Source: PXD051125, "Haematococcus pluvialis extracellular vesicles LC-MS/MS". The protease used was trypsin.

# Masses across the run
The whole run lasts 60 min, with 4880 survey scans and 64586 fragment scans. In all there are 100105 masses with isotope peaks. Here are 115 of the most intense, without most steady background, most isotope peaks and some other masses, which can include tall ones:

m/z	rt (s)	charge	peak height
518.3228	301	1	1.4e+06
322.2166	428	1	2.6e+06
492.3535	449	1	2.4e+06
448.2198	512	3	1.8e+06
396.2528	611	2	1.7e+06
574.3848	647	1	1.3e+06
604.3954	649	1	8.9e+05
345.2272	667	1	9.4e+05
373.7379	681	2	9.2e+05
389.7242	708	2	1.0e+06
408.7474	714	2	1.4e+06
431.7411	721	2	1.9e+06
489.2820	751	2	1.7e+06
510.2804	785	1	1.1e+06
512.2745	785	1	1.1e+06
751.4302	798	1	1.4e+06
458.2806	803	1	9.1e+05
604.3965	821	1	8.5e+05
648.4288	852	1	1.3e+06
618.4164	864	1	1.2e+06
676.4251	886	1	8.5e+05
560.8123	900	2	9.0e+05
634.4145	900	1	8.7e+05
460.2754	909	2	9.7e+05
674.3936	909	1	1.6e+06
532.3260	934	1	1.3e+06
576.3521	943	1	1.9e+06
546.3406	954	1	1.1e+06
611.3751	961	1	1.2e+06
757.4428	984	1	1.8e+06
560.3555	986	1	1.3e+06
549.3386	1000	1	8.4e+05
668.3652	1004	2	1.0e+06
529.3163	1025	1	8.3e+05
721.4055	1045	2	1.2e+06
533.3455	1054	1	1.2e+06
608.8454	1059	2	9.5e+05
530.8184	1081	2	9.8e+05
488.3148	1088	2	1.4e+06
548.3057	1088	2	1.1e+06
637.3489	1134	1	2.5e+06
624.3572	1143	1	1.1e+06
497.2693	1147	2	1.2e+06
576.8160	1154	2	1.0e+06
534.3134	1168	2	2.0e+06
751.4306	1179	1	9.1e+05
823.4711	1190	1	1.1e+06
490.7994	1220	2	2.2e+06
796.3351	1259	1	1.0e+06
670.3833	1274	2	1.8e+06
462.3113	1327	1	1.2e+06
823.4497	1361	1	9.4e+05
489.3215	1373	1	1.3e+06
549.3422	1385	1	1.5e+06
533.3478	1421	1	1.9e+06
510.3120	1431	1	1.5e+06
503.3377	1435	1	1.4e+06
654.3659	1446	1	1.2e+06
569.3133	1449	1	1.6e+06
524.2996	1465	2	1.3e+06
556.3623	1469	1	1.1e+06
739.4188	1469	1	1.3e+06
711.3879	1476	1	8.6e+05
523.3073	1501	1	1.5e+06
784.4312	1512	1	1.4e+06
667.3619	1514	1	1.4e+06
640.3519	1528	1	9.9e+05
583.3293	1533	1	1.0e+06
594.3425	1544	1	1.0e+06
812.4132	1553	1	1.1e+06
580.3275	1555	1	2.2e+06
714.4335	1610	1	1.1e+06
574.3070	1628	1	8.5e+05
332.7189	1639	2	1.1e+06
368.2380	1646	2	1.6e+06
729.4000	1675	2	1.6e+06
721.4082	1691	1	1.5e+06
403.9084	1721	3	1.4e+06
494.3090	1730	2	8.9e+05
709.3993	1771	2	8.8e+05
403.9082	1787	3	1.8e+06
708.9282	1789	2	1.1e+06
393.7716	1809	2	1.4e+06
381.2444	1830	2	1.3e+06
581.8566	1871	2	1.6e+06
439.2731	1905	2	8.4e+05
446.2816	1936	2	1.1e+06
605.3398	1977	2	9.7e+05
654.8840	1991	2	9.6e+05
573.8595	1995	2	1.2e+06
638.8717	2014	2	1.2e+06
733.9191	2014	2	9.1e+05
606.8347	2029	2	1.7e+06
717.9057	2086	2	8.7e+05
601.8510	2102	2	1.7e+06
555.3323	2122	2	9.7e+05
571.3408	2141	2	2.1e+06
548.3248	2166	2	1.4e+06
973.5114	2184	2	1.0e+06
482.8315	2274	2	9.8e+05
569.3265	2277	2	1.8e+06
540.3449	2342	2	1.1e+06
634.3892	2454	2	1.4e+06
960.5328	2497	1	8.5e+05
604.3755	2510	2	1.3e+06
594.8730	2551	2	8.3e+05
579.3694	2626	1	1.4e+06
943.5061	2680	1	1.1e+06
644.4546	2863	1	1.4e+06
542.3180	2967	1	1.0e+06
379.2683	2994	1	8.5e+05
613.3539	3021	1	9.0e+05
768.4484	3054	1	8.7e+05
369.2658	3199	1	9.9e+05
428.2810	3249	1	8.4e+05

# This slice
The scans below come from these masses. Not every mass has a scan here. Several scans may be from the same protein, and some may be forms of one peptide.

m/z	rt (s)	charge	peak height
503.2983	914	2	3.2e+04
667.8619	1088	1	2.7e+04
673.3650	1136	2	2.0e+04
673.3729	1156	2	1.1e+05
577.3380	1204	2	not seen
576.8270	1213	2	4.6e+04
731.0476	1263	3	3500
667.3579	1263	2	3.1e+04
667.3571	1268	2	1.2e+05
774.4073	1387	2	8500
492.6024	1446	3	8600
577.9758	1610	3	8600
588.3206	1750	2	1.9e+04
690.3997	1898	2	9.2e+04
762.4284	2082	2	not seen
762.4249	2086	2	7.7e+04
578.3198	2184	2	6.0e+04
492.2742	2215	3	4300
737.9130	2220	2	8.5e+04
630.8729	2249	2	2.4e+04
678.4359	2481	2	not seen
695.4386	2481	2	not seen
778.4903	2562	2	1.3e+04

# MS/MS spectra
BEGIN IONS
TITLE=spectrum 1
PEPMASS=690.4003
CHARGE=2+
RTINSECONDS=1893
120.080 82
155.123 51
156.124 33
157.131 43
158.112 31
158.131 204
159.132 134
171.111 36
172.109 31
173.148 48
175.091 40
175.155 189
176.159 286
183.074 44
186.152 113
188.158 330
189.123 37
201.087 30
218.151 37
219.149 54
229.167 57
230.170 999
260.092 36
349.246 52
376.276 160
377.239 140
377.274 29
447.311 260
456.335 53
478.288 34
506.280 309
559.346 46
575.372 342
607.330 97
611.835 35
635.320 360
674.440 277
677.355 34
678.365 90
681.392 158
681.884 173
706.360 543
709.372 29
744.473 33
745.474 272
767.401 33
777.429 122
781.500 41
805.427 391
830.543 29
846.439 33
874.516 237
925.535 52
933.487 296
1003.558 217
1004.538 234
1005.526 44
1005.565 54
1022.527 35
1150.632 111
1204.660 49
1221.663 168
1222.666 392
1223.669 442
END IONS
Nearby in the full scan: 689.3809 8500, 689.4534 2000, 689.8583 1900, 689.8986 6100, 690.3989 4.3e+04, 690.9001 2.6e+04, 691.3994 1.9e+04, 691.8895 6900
Peak annotations: y1 at 376.276, y2 at 447.311, y3 at 575.372, y4 at 674.440, y5 at 745.474, y6 at 874.516, y7 at 1003.558, b1 at 377.239, b2 at 506.280, b3 at 635.320, b4 at 706.360, b5 at 805.427, b6 at 933.487, a1 at 349.246, a2 at 478.288, a3 at 607.330, a4 at 678.365, a5 at 777.429, parent-H2O^2 at 681.392, parent-NH3^2 at 681.884, internal AV at 171.111, internal EA at 201.087, imm(F) at 120.080, tag ion at 230.170
Best candidate: [+229.1629]-FEEAVQAK[+229.1629] [confident, 99%]
Protein: Subunit of retromer complex (HaLaN_18767, A0A699ZT07, Haematococcus lacustris)

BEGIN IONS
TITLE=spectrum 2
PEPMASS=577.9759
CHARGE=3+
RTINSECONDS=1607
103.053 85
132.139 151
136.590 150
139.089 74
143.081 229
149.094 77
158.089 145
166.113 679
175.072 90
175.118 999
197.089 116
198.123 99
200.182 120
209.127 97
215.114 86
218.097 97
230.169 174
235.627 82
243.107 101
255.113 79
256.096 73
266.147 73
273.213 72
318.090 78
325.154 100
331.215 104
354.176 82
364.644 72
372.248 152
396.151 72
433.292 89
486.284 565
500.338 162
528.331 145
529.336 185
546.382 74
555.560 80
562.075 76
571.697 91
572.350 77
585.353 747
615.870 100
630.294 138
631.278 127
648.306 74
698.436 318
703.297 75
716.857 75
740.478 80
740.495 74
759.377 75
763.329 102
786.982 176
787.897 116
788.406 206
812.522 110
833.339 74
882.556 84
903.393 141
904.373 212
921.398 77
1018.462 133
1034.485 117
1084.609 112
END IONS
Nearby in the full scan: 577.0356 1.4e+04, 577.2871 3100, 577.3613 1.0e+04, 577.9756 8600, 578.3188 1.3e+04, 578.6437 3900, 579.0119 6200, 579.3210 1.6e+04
Peak annotations: y1 at 175.118, y2 at 331.215, y2^2 at 166.113, y5 at 648.306, y6 at 763.329, y8 at 921.398, y9 at 1034.485, b3 at 486.284, b4 at 585.353, b5 at 698.436, b7 at 882.556, b9 at 1084.609, y1-NH3 at 158.089, y3-NH3^2 at 215.114, y5-H2O at 630.294, y5-NH3 at 631.278, y7-NH3 at 833.339, y8-H2O at 903.393, y8-NH3 at 904.373, a1 at 273.213, internal SDD at 318.090, tag ion at 230.169
Best candidate: [+229.1629]-AANVLLASDDSDRR [confident, 99%]
Protein: Protein kinase domain-containing protein (HaLaN_24805, A0A6A0A3S7, Haematococcus lacustris)

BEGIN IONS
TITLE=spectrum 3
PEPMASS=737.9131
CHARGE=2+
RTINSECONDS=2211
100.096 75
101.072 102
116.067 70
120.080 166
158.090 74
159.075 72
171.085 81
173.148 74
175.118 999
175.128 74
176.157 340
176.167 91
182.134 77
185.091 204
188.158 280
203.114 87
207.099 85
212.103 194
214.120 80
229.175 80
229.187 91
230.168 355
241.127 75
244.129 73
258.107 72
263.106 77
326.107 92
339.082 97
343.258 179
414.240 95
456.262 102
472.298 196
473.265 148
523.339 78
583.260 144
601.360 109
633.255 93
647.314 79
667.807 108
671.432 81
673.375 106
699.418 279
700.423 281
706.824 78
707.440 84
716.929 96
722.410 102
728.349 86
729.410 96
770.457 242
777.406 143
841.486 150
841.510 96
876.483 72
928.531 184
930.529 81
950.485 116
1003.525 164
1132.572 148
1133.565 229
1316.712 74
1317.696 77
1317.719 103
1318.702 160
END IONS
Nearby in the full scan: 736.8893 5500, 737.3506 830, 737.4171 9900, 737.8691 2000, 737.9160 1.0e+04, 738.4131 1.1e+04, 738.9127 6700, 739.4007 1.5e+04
Peak annotations: y1 at 175.118, y9 at 1003.525, y10 at 1132.572, b1 at 343.258, b2 at 472.298, b4 at 699.418, b5 at 770.457, b6 at 841.510, b7 at 928.531, y1-NH3 at 158.090, a4 at 671.432, parent-NH3^2 at 729.410, imm(Q) at 101.072, imm(F) at 120.080, tag ion at 230.168
Best candidate: [+229.1629]-LEQVAASPFQR [confident, 99%]
Protein: WHEP-TRS domain-containing protein (HaLaN_23867, A0A699ZV93, Haematococcus lacustris)

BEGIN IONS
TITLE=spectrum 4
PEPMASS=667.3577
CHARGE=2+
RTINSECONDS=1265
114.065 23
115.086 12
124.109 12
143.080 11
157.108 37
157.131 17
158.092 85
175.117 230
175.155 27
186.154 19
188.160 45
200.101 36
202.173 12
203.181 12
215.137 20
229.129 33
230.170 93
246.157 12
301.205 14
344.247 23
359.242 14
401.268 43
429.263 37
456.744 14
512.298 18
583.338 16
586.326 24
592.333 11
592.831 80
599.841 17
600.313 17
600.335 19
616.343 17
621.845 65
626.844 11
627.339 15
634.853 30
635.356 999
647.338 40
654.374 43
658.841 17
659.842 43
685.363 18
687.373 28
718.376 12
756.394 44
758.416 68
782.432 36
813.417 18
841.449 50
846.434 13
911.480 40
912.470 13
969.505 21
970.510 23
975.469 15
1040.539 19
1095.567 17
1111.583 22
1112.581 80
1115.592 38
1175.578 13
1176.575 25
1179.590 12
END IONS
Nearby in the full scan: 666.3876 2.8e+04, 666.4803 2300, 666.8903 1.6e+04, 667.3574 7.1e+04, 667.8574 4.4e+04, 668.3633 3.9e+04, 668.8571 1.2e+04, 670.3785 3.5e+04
Peak annotations: y1 at 175.117, y2 at 246.157, y3 at 359.242, y5 at 616.343, y6 at 687.373, y7 at 758.416, b1 at 301.205, b2 at 429.263, b4 at 647.338, b5 at 718.376, b6 at 846.434, b7 at 975.469, y1-H2O at 157.108, y1-NH3 at 158.092, y2-NH3 at 229.129, y8-CH4SO at 841.449, y9-CH4SO at 969.505, b4-CH4SO at 583.338, b5-CH4SO at 654.374, b6-CH4SO at 782.432, b7-CH4SO at 911.480, a2 at 401.268, parent-CH4SO^2 at 635.356, parent-NH3^2 at 658.841, tag ion at 230.170, y9-CH4SO 13C at 970.510
Best candidate: [+229.1629]-AQM[+15.9949]AAQELAR [confident, 99%]
Protein: Glucosidase II beta subunit N-terminal domain-containing protein (HaLaN_26976, A0A6A0A7H2, Haematococcus lacustris)

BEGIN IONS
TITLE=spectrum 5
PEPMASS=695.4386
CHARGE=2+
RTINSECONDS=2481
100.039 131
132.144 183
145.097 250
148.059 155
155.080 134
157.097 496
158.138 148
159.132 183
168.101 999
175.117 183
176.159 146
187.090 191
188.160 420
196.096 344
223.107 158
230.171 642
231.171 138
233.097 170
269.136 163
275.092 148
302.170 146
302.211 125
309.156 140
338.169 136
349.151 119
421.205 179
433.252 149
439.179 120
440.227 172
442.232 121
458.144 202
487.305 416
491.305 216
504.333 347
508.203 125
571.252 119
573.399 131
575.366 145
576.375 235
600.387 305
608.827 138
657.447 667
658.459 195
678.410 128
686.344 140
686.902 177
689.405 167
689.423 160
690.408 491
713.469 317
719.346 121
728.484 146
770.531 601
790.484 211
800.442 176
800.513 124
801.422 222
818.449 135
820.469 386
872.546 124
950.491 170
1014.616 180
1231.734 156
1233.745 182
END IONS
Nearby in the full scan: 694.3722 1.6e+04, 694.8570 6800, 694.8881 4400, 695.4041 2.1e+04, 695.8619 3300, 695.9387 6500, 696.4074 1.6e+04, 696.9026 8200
Peak annotations: y2 at 491.305, y5 at 790.484, b3 at 487.305, b4 at 600.387, b5 at 713.469, b6 at 800.513, b8 at 1014.616, tag ion at 230.171
Best candidate: [+229.1629]-AVSLLSVDK[+229.1629] [fairly confident, 90%]
Protein: peptidylprolyl isomerase (HaLaN_24563, A0A699ZU57, Haematococcus lacustris)

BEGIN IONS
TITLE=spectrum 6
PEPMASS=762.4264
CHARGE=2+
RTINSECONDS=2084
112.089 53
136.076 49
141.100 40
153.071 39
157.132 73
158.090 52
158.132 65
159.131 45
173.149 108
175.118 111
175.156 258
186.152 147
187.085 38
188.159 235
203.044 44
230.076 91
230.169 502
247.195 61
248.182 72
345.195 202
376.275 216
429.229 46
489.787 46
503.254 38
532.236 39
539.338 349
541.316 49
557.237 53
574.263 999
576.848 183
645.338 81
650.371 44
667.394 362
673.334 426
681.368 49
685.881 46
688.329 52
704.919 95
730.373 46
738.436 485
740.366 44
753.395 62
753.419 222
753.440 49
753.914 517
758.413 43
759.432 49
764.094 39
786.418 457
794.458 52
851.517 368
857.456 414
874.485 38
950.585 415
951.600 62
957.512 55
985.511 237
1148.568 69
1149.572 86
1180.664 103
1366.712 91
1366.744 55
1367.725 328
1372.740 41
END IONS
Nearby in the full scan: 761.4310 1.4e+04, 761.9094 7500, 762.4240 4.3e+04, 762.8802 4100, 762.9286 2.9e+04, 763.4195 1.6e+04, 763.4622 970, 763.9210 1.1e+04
Peak annotations: y1 at 376.275, y2 at 539.338, y3 at 667.394, y4 at 738.436, y5 at 851.517, y6 at 950.585, b1 at 345.195, b3 at 574.263, b4 at 673.334, b5 at 786.418, b6 at 857.456, b7 at 985.511, b8 at 1148.568, y3-NH3 at 650.371, b3-NH3 at 557.237, a4 at 645.338, a7 at 957.512, parent-H2O^2 at 753.419, parent-NH3^2 at 753.914, internal ND at 230.076, imm(Y) at 136.076, tag ion at 230.169, b8 13C at 1149.572
Best candidate: [+229.1629]-DNDVLAQYK[+229.1629] [confident, 99%]
Protein: Importin N-terminal domain-containing protein (HaLaN_02300, A0A699YWV9, Haematococcus lacustris)

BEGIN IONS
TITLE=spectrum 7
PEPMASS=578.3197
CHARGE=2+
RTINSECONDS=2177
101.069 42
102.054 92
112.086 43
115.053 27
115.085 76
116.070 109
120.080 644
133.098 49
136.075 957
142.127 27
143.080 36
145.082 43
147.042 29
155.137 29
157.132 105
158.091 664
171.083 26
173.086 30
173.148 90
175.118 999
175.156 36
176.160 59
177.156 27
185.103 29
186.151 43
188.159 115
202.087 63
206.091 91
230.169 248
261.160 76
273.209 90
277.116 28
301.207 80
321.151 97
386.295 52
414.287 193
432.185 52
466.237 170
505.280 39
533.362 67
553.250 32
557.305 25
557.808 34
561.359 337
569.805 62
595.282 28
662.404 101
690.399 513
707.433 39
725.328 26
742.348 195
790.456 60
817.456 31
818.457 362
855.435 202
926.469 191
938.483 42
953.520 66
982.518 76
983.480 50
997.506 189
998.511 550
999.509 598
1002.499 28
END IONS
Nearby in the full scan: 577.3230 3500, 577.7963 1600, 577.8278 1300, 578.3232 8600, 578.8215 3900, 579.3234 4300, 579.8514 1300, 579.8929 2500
Peak annotations: y1 at 175.118, y3 at 466.237, y4 at 595.282, y5 at 742.348, y6 at 855.435, b1 at 301.207, b2 at 414.287, b3 at 561.359, b4 at 690.399, b5 at 818.457, y1-NH3 at 158.091, y2-NH3 at 321.151, y5-NH3 at 725.328, a1 at 273.209, a2 at 386.295, a3 at 533.362, a4 at 662.404, parent-NH3^2 at 569.805, internal LF at 261.160, internal FE at 277.116, imm(Q) at 101.069, imm(E) at 102.054, imm(R-NH3) at 112.086, imm(F) at 120.080, imm(Y) at 136.075, tag ion at 230.169
Best candidate: [+229.1629]-ALFEQYR [confident, 99%]
Protein: Phospholipid-transporting ATPase (HaLaN_07737, A0A699YX46, Haematococcus lacustris)

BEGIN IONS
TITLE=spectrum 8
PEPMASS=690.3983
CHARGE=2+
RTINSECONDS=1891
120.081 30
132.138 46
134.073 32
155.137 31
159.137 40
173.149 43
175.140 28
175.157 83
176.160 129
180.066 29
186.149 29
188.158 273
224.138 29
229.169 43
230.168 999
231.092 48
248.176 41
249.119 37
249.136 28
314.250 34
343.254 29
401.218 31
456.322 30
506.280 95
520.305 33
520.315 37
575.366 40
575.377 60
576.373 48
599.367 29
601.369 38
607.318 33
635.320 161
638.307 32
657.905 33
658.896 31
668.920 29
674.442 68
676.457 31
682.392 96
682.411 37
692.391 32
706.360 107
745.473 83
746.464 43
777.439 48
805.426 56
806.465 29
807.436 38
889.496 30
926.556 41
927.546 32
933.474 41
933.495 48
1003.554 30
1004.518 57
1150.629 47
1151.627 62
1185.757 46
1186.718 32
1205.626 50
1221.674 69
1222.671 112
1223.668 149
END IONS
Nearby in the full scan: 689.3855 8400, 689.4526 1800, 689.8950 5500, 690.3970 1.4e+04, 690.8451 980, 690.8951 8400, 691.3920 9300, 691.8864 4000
Same precursor as scan 1 and at about the same time. Recurring here: scan 1's b3, b4, b5, b6, y3, y4, y5 and y7.
Peak annotations: y3 at 575.366, y4 at 674.442, y5 at 745.473, y7 at 1003.554, b2 at 506.280, b3 at 635.320, b4 at 706.360, b5 at 805.426, b6 at 933.495, b7 at 1004.518, a3 at 607.318, imm(F) at 120.081, tag ion at 230.168
Best candidate: [+229.1629]-FEEAVQAK[+229.1629] [confident, 99%]
Protein: Subunit of retromer complex (HaLaN_18767, A0A699ZT07, Haematococcus lacustris)

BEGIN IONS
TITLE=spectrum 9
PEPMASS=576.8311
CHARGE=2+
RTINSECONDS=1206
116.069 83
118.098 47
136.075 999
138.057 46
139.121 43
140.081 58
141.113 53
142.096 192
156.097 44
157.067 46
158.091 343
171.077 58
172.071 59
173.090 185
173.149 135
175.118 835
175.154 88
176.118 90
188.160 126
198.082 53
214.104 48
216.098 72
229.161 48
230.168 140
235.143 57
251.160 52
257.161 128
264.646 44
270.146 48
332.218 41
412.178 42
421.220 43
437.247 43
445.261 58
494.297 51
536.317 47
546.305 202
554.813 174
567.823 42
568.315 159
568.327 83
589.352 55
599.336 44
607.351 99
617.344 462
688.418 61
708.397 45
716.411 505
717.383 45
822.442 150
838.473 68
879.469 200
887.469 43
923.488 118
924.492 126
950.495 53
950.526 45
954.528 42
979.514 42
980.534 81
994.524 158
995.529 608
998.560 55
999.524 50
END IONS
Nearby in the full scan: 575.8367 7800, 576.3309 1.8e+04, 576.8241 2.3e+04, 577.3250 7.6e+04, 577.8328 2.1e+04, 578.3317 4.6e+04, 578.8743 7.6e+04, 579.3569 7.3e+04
Peak annotations: y1 at 175.118, y3 at 437.247, y4 at 536.317, y5 at 607.351, y6 at 708.397, y7 at 822.442, b2 at 445.261, b3 at 546.305, b4 at 617.344, b5 at 716.411, b6 at 879.469, y1-NH3 at 158.091, y2-NH3 at 257.161, b4-H2O at 599.336, a5 at 688.418, parent-H2O^2 at 567.823, parent-NH3^2 at 568.315, internal TA at 173.090, internal NT at 216.098, imm(Y) at 136.075, tag ion at 230.168
Best candidate: [+229.1629]-TNTAVYVR [confident, 99%]
Protein: Phospholipid-transporting ATPase (HaLaN_07737, A0A699YX46, Haematococcus lacustris)

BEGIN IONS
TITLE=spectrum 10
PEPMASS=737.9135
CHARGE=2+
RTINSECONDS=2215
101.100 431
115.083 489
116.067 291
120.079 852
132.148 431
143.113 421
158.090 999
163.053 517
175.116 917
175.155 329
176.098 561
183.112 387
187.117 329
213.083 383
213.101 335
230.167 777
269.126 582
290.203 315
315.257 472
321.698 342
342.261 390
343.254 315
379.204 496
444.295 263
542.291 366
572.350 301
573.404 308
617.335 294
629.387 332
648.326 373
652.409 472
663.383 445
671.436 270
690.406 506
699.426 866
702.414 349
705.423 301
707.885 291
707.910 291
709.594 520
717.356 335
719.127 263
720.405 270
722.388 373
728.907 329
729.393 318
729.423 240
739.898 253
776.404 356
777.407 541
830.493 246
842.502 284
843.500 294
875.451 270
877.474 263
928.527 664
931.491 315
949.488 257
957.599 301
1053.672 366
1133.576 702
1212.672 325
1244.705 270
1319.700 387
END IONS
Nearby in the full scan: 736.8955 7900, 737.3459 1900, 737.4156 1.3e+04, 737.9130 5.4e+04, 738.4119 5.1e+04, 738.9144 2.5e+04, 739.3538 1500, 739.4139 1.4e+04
Same precursor as scan 3 and at about the same time. The peaks in common include that scan's b1, b4, b7 and y1.
Peak annotations: y1 at 175.116, y7 at 776.404, b1 at 343.254, b4 at 699.426, b7 at 928.527, y1-NH3 at 158.090, a1 at 315.257, parent-H2O^2 at 728.907, parent-NH3^2 at 729.393, imm(F) at 120.079
Best candidate: [+229.1629]-LEQVAASPFQR [fairly confident, 90%]
Protein: WHEP-TRS domain-containing protein (HaLaN_23867, A0A699ZV93, Haematococcus lacustris)

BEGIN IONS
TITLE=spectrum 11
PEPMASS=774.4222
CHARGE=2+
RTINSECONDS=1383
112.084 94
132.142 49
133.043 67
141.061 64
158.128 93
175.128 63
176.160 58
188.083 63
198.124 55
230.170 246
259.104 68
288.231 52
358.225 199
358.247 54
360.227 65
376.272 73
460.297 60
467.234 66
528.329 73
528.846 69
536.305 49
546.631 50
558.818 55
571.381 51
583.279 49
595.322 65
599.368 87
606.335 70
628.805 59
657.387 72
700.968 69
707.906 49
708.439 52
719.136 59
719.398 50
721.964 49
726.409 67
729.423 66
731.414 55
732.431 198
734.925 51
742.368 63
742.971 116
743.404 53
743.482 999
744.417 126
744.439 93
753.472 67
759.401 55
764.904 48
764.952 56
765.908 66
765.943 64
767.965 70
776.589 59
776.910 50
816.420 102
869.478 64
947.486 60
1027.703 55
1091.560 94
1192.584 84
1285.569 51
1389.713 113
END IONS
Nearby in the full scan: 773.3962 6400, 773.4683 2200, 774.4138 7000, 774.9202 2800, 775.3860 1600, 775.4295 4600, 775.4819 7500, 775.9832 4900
Peak annotations: y1 at 376.272, y2 at 536.305, y4 at 732.431, y8 at 1091.560, b1 at 358.225, b3 at 528.329, b4 at 599.368, b5 at 759.401, b6 at 816.420, b5-NH3 at 742.368, parent-NH3^2 at 765.908, imm(C(cam)) at 133.043, tag ion at 230.170
Best candidate: [+229.1629]-QVAAC[+57.0215]GPVC[+57.0215]K[+229.1629] [confident, 99%]
Protein: F-box-like (HaLaN_14499, A0A699Z8B2, Haematococcus lacustris)

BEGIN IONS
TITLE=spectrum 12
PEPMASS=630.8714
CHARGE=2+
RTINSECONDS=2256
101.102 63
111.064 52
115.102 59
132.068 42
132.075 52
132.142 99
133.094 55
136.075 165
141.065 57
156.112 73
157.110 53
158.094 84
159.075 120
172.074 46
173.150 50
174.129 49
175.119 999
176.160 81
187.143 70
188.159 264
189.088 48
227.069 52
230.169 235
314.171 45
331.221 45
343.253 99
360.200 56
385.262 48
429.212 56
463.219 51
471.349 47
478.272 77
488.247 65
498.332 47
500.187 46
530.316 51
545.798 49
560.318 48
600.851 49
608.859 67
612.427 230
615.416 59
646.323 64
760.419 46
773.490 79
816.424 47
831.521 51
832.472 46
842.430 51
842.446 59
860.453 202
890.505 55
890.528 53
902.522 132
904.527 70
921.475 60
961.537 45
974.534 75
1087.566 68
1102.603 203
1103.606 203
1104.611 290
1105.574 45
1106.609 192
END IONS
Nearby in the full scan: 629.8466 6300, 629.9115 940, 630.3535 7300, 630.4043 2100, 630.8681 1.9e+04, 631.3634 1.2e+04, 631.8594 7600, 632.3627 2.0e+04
Peak annotations: y1 at 175.119, y5 at 615.416, y7 at 773.490, y8 at 902.522, b2 at 488.247, b4 at 646.323, b6 at 860.453, y1-NH3 at 158.094, b6-H2O at 842.446, a1 at 331.221, tag ion at 230.169
Best candidate: [+229.1629]-EEASLTLLR [confident, 99%]
Protein: Uncharacterized protein (HaLaN_08444, A0A699YQW8, Haematococcus lacustris)

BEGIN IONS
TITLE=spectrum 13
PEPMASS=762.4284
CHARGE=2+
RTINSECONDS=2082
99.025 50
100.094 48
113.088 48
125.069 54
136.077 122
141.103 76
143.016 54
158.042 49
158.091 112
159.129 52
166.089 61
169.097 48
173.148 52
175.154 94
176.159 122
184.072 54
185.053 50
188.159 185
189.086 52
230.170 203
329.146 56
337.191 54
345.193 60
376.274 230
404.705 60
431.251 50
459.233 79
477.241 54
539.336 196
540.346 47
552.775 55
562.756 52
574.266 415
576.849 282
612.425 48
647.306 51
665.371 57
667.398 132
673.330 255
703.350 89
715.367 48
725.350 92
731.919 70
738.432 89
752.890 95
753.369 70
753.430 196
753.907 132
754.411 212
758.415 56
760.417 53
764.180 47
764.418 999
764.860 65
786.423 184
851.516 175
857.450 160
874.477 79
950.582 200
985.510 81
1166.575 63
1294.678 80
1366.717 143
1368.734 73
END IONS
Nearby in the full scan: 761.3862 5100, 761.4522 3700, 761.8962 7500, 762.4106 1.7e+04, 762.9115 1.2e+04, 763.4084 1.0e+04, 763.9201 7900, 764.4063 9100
Same precursor as scan 6 and at about the same time. The peaks in common include scan 6's b6, b7, y1, y2, y3, y4, y5 and y6.
Peak annotations: y1 at 376.274, y2 at 539.336, y3 at 667.398, y4 at 738.432, y5 at 851.516, y6 at 950.582, b1 at 345.193, b2 at 459.233, b3 at 574.266, b4 at 673.330, b5 at 786.423, b6 at 857.450, b7 at 985.510, parent-NH3^2 at 753.907, internal NDV at 329.146, imm(Y) at 136.077, tag ion at 230.170, parent-NH3^2 13C at 754.411
Best candidate: [+229.1629]-DNDVLAQYK[+229.1629] [confident, 99%]
Protein: Importin N-terminal domain-containing protein (HaLaN_02300, A0A699YWV9, Haematococcus lacustris)

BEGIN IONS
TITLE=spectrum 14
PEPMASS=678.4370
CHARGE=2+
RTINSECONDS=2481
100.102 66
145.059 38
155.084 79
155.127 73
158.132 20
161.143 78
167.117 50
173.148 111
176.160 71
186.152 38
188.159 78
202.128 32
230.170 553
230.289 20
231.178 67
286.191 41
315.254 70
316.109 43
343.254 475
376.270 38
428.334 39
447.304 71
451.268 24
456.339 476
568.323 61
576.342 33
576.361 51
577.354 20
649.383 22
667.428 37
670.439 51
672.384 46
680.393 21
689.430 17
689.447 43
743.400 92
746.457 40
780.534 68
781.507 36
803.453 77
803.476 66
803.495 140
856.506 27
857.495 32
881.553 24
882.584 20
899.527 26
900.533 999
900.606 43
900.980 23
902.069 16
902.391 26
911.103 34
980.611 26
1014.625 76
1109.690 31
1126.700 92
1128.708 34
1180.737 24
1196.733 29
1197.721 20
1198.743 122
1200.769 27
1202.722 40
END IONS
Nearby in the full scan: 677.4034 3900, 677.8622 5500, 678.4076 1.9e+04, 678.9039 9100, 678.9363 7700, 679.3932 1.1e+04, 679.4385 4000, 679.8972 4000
Peak annotations: y1 at 376.270, y2 at 447.304, y3 at 576.361, y4 at 689.447, y5 at 746.457, y6 at 803.476, y7 at 900.533, b1 at 343.254, b2 at 456.339, b5 at 667.428, b8 at 980.611, a1 at 315.254, tag ion at 230.170
Best candidate: [+229.1629]-LLPGGLEAK[+229.1629] [confident, 99%]
Protein: Uncharacterized protein (HaLaN_23241, A0A6A0A4A7, Haematococcus lacustris)

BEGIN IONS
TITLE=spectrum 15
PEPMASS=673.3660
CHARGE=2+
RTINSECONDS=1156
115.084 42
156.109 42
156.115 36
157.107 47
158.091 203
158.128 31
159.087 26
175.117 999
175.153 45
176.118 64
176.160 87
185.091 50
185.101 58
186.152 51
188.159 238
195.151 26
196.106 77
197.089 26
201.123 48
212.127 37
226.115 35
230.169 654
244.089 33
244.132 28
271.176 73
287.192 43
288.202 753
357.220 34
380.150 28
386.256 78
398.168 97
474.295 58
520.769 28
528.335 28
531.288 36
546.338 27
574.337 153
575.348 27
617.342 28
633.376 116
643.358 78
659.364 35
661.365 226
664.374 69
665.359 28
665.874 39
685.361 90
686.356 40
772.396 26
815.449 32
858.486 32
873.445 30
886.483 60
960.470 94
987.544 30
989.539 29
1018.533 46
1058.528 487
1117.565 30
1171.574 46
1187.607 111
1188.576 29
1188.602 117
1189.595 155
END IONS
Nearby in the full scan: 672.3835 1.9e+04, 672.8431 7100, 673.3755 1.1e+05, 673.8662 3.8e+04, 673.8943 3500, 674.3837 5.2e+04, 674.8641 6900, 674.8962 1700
Peak annotations: y1 at 175.117, y2 at 288.202, y5 at 531.288, y7 at 685.361, y8 at 772.396, y9 at 873.445, y10 at 960.470, b1 at 287.192, b2 at 386.256, b4 at 574.337, b5 at 661.365, b7 at 815.449, b8 at 886.483, b10 at 1058.528, y1-H2O at 157.107, y1-NH3 at 158.091, y2-NH3 at 271.176, b5-H2O at 643.358, a5 at 633.376, a8 at 858.486, parent-H2O^2 at 664.374, internal SP at 185.091, internal PGAGD at 398.168, tag ion at 230.169
Best candidate: [+229.1629]-GVSTSPGAGDIR [confident, 99%]
Protein: Uncharacterized protein (HaLaN_16409, A0A699ZTZ5, Haematococcus lacustris)

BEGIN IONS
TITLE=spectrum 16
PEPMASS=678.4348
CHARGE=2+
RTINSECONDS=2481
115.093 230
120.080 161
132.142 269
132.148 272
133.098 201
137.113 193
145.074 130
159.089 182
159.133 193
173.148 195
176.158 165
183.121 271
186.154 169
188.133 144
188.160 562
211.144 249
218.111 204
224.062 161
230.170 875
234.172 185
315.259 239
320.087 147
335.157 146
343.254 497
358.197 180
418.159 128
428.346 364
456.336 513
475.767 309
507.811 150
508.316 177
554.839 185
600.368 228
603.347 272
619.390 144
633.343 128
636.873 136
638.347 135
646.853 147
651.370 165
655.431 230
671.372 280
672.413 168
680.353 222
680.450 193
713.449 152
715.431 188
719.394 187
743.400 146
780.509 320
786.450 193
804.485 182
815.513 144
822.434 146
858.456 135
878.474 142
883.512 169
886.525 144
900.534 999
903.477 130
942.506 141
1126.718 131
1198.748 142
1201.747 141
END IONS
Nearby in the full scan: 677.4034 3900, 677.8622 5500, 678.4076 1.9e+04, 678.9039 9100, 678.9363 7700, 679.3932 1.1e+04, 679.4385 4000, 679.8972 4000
The same precursor as scan 14 and at about the same time. The peaks in common include that scan's b1, b2 and y7.
Peak annotations: y7 at 900.534, b1 at 343.254, b2 at 456.336, b6 at 780.509, y4-NH3 at 672.413, y6-NH3 at 786.450, y7-NH3 at 883.512, a1 at 315.259, a2 at 428.346, tag ion at 230.170
Best candidate: [+229.1629]-LLPGGLEAK[+229.1629] [fairly confident, 90%]
Protein: Uncharacterized protein (HaLaN_23241, A0A6A0A4A7, Haematococcus lacustris)

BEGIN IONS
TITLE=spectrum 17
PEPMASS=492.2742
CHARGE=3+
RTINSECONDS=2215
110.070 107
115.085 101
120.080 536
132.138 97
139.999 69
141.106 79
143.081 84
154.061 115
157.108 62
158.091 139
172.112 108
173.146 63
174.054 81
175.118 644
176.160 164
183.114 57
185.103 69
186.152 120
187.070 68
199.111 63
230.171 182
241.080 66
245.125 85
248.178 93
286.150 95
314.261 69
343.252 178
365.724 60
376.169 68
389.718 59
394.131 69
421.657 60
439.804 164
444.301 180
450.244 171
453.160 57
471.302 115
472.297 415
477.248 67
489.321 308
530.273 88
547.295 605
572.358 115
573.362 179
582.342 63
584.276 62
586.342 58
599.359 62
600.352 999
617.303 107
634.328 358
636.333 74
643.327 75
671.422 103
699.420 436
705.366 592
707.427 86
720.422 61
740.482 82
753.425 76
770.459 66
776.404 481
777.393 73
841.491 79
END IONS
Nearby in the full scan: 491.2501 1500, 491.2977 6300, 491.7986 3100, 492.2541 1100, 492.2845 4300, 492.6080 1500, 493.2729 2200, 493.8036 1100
Same neutral mass as scan 3, in a different charge state and at about the same time. The peaks in common include that scan's b1, b2, b4, b5, b6 and y1.
Peak annotations: y1 at 175.118, y3 at 450.244, y4 at 547.295, y5 at 634.328, y6 at 705.366, y7 at 776.404, b1 at 343.252, b2 at 472.297, b3 at 600.352, b4 at 699.420, b5 at 770.459, b6 at 841.491, y1-H2O at 157.108, y1-NH3 at 158.091, y2-NH3 at 286.150, y4-NH3 at 530.273, y5-NH3 at 617.303, b3-H2O at 582.342, b5-NH3 at 753.425, a2 at 444.301, a3 at 572.358, a4 at 671.422, internal AA-CO at 115.085, internal AA at 143.081, internal PF at 245.125, imm(F) at 120.080, tag ion at 230.171
Best candidate: [+229.1629]-LEQVAASPFQR [confident, 99%]
Protein: WHEP-TRS domain-containing protein (HaLaN_23867, A0A699ZV93, Haematococcus lacustris)

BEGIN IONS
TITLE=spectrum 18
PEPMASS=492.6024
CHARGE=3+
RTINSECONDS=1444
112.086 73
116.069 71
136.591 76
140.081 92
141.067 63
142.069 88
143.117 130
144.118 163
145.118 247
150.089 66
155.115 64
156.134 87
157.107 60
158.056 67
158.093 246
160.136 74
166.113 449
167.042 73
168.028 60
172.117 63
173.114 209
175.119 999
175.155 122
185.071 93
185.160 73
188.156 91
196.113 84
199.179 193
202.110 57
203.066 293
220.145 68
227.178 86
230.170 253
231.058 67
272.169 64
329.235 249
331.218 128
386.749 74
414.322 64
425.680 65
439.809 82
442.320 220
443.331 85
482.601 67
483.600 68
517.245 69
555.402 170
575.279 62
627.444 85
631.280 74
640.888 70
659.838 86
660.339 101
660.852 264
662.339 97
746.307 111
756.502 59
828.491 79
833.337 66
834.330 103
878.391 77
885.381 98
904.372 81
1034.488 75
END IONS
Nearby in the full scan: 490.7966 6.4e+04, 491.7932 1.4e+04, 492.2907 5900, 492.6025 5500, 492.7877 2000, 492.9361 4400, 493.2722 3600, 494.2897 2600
Compared with scan 2, this peptide measures about 256.12 Da lighter. Recurring here: that scan's y1, y2, y2^2 and y9. Moved by the same mass: scan 2's b4 to 329.235 (b1 here), b5 to 442.320 (b2 here), b9 to 828.491 (b6 here).
Peak annotations: y1 at 175.119, y2 at 331.218, y2^2 at 166.113, y7^2 at 425.680, y9 at 1034.488, b1 at 329.235, b2 at 442.320, b3 at 555.402, b6 at 828.491, y1-H2O at 157.107, y1-NH3 at 158.093, y5-NH3 at 631.280, y6-NH3 at 746.307, y7-NH3 at 833.337, y8-NH3 at 904.372, a2 at 414.322, imm(R-NH3) at 112.086, tag ion at 230.170
Best candidate: [+229.1629]-VLLASDDSDRR [confident, 99%]
Protein: Protein kinase domain-containing protein (HaLaN_24805, A0A6A0A3S7, Haematococcus lacustris)

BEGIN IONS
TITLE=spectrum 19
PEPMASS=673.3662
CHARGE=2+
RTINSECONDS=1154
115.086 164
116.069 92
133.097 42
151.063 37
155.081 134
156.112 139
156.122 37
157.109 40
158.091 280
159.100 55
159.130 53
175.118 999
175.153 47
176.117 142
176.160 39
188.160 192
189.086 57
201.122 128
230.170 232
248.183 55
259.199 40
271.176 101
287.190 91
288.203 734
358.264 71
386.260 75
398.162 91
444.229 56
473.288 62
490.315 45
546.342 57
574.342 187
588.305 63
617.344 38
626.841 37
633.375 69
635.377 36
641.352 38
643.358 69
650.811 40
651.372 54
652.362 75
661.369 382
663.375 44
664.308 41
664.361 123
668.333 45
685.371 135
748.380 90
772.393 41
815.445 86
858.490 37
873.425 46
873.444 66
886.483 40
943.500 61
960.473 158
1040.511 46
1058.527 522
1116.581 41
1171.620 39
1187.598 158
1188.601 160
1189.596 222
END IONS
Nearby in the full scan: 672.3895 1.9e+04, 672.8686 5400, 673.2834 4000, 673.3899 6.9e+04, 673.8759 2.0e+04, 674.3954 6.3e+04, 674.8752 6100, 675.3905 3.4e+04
The same precursor as scan 15 and at about the same time. Shared peaks include that scan's b8, b10, y1, y2, y7, y8, y9 and y10.
Peak annotations: y1 at 175.118, y2 at 288.203, y6 at 588.305, y7 at 685.371, y8 at 772.393, y9 at 873.444, y10 at 960.473, b1 at 287.190, b2 at 386.260, b3 at 473.288, b4 at 574.342, b5 at 661.369, b7 at 815.445, b8 at 886.483, b9 at 943.500, b10 at 1058.527, b11 at 1171.620, y1-H2O at 157.109, y1-NH3 at 158.091, y2-NH3 at 271.176, y7-NH3 at 668.333, b5-H2O at 643.358, b10-H2O at 1040.511, a1 at 259.199, a2 at 358.264, a4 at 546.342, a5 at 633.375, a8 at 858.490, parent-H2O^2 at 664.361, internal PG at 155.081, internal ST at 189.086, tag ion at 230.170
Best candidate: [+229.1629]-GVSTSPGAGDIR [confident, 99%]
Protein: Uncharacterized protein (HaLaN_16409, A0A699ZTZ5, Haematococcus lacustris)

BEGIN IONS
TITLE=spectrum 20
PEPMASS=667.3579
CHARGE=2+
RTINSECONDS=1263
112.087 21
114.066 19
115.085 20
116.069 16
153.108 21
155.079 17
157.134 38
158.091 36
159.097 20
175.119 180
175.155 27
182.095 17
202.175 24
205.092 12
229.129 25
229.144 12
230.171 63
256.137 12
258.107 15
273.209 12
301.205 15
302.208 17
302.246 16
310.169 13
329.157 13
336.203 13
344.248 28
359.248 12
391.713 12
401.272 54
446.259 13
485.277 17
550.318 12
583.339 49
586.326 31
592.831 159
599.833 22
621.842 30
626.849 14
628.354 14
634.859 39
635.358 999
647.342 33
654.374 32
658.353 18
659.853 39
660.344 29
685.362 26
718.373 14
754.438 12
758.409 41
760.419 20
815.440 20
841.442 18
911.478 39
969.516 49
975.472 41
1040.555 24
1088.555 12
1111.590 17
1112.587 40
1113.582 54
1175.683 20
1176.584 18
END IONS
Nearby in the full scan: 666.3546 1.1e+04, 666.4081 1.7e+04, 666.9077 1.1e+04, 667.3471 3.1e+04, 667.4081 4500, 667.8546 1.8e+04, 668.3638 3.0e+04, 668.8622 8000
Same precursor as scan 4 and at about the same time. The peaks in common include that scan's b1, b4, b5, b7, y1 and y7.
Peak annotations: y1 at 175.119, y7 at 758.409, b1 at 301.205, b4 at 647.342, b5 at 718.373, b7 at 975.472, b8 at 1088.555, y1-NH3 at 158.091, y2-NH3 at 229.129, b4-CH4SO at 583.339, b5-CH4SO at 654.374, b7-CH4SO at 911.478, a1 at 273.209, a2 at 401.272, parent-CH4SO^2 at 635.358, parent-H2O^2 at 658.353, imm(R-NH3) at 112.087, tag ion at 230.171
Best candidate: [+229.1629]-AQM[+15.9949]AAQELAR [confident, 99%]
Protein: Glucosidase II beta subunit N-terminal domain-containing protein (HaLaN_26976, A0A6A0A7H2, Haematococcus lacustris)

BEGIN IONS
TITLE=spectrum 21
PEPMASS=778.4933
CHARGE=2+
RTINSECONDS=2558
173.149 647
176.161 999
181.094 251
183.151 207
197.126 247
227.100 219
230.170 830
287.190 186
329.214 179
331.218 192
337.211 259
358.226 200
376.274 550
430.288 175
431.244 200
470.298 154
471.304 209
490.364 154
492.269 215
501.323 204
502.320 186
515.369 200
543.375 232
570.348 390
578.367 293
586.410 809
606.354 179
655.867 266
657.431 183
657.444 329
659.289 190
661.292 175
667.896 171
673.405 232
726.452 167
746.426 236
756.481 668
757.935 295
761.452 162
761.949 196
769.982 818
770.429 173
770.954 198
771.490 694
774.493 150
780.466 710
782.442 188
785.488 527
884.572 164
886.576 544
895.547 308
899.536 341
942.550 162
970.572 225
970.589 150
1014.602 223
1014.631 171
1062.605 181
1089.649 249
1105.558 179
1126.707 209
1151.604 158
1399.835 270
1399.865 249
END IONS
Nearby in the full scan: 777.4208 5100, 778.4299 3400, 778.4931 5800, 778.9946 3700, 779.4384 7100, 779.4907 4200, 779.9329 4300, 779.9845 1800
Peak annotations: y1 at 376.274, y3 at 586.410, y4 at 657.444, y5 at 771.490, y6 at 884.572, y8 at 1126.707, b1 at 331.218, b2 at 430.288, b3 at 543.375, b5 at 785.488, b6 at 899.536, b7 at 970.572, a3 at 515.369, parent-NH3^2 at 769.982, tag ion at 230.170
Best candidate: [+229.1629]-TVLELNAPIK[+229.1629] [confident, 99%]
Protein: protein-serine/threonine phosphatase (HaLaN_25319, A0A699ZX97, Haematococcus lacustris)

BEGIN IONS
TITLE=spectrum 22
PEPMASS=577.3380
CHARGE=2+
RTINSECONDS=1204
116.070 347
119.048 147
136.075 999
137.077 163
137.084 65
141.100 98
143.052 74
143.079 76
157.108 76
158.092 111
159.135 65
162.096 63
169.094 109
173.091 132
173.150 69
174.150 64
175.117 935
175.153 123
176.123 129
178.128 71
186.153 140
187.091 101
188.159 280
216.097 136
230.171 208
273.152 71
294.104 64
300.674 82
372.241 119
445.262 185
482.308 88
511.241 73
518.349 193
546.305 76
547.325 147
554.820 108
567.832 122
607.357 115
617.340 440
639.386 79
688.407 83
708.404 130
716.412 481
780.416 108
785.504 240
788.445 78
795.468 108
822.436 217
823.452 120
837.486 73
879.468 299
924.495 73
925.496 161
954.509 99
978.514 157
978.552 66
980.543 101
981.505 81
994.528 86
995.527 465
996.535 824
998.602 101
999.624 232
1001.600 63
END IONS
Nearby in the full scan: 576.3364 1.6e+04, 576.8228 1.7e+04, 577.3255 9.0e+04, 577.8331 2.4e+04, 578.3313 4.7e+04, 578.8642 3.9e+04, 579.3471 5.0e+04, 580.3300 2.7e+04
Peak annotations: y1 at 175.117, y5 at 607.357, y6 at 708.404, y7 at 822.436, b2 at 445.262, b3 at 546.305, b4 at 617.340, b5 at 716.412, b6 at 879.468, b7 at 978.552, y1-H2O at 157.108, y1-NH3 at 158.092, parent-H2O^2 at 567.832, imm(Y) at 136.075, tag ion at 230.171, imm(Y) 13C at 137.077
Best candidate: [+229.1629]-TNTAVYVR with an M+1 precursor [fairly confident, 90%]
Protein: Phospholipid-transporting ATPase (HaLaN_07737, A0A699YX46, Haematococcus lacustris)

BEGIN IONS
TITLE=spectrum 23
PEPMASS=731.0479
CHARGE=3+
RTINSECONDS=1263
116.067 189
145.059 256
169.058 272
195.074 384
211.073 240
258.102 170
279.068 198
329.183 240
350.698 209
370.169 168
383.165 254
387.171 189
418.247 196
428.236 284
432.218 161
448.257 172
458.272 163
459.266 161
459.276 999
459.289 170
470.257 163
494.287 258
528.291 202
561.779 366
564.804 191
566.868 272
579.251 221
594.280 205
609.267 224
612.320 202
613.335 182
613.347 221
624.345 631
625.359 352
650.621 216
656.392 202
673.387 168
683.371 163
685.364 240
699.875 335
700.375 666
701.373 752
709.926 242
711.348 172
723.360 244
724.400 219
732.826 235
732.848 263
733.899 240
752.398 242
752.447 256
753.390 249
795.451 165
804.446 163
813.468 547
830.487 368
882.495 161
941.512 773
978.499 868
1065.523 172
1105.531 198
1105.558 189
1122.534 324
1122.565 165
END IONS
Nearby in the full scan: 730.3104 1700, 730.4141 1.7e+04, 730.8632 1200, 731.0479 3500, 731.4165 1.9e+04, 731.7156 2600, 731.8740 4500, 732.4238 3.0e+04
Peak annotations: y6 at 624.345, y7 at 752.398, y9 at 978.499, y10 at 1065.523, y11 at 1122.565, y11^2 at 561.779, b3 at 459.276, b5 at 613.347, b6 at 700.375, b7 at 813.468, b8 at 941.512, y8-H2O^2 at 432.218, y11-NH3 at 1105.531, b7-H2O at 795.451, internal SLQ at 329.183, internal QGSP at 370.169
Best candidate: [+229.1629]-SAAPGSLQQGSPEQPGPTPR [confident, 99%]
Protein: Protein kinase domain-containing protein (HaLaN_24805, A0A6A0A3S7, Haematococcus lacustris)

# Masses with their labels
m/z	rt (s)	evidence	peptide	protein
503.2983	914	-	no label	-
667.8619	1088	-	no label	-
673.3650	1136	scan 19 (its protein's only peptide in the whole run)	[+229.1629]-GVSTSPGAGDIR	Uncharacterized protein (A0A699ZTZ5) (rests on one peptide)
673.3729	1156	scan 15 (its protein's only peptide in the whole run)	[+229.1629]-GVSTSPGAGDIR	Uncharacterized protein (A0A699ZTZ5) (rests on one peptide)
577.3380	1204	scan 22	[+229.1629]-TNTAVYVR with an M+1 precursor	Phospholipid-transporting ATPase (A0A699YX46)
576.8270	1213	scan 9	[+229.1629]-TNTAVYVR	Phospholipid-transporting ATPase (A0A699YX46)
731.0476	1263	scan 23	[+229.1629]-SAAPGSLQQGSPEQPGPTPR	Protein kinase domain-containing protein (A0A6A0A3S7)
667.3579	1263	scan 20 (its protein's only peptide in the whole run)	[+229.1629]-AQM[+15.9949]AAQELAR	Glucosidase II beta subunit N-terminal domain-containing protein (A0A6A0A7H2) (rests on one peptide)
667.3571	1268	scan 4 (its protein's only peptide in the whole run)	[+229.1629]-AQM[+15.9949]AAQELAR	Glucosidase II beta subunit N-terminal domain-containing protein (A0A6A0A7H2) (rests on one peptide)
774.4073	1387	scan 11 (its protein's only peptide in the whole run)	[+229.1629]-QVAAC[+57.0215]GPVC[+57.0215]K[+229.1629]	F-box-like (A0A699Z8B2) (rests on one peptide)
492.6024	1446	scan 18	[+229.1629]-VLLASDDSDRR	Protein kinase domain-containing protein (A0A6A0A3S7)
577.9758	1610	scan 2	[+229.1629]-AANVLLASDDSDRR	Protein kinase domain-containing protein (A0A6A0A3S7)
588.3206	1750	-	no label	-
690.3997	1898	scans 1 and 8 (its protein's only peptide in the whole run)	[+229.1629]-FEEAVQAK[+229.1629]	Subunit of retromer complex (A0A699ZT07) (rests on one peptide)
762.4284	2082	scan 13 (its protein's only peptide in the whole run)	[+229.1629]-DNDVLAQYK[+229.1629]	Importin N-terminal domain-containing protein (A0A699YWV9) (rests on one peptide)
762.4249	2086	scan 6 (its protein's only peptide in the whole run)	[+229.1629]-DNDVLAQYK[+229.1629]	Importin N-terminal domain-containing protein (A0A699YWV9) (rests on one peptide)
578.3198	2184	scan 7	[+229.1629]-ALFEQYR	Phospholipid-transporting ATPase (A0A699YX46)
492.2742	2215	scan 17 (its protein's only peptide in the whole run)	[+229.1629]-LEQVAASPFQR	WHEP-TRS domain-containing protein (A0A699ZV93) (rests on one peptide)
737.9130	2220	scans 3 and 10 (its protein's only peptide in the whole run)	[+229.1629]-LEQVAASPFQR	WHEP-TRS domain-containing protein (A0A699ZV93) (rests on one peptide)
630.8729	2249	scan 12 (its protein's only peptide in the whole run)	[+229.1629]-EEASLTLLR	Uncharacterized protein (A0A699YQW8) (rests on one peptide)
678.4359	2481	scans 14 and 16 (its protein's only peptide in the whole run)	[+229.1629]-LLPGGLEAK[+229.1629]	Uncharacterized protein (A0A6A0A4A7) (rests on one peptide)
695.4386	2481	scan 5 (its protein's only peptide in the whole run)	[+229.1629]-AVSLLSVDK[+229.1629]	peptidylprolyl isomerase (A0A699ZU57) (rests on one peptide)
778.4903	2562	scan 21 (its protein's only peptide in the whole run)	[+229.1629]-TVLELNAPIK[+229.1629]	protein-serine/threonine phosphatase (A0A699ZX97) (rests on one peptide)

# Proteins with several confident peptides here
- Scans 2, 18 and 23: 3 peptides of Protein kinase domain-containing protein (HaLaN_24805, A0A6A0A3S7, Haematococcus lacustris). These scans cover residues 159-172 and 392-411 of its 521 residues.
- Scans 7, 9 and 22: 2 peptides of Phospholipid-transporting ATPase (HaLaN_07737, A0A699YX46, Haematococcus lacustris). These scans cover residues 49-55 and 530-537 of its 1266 residues.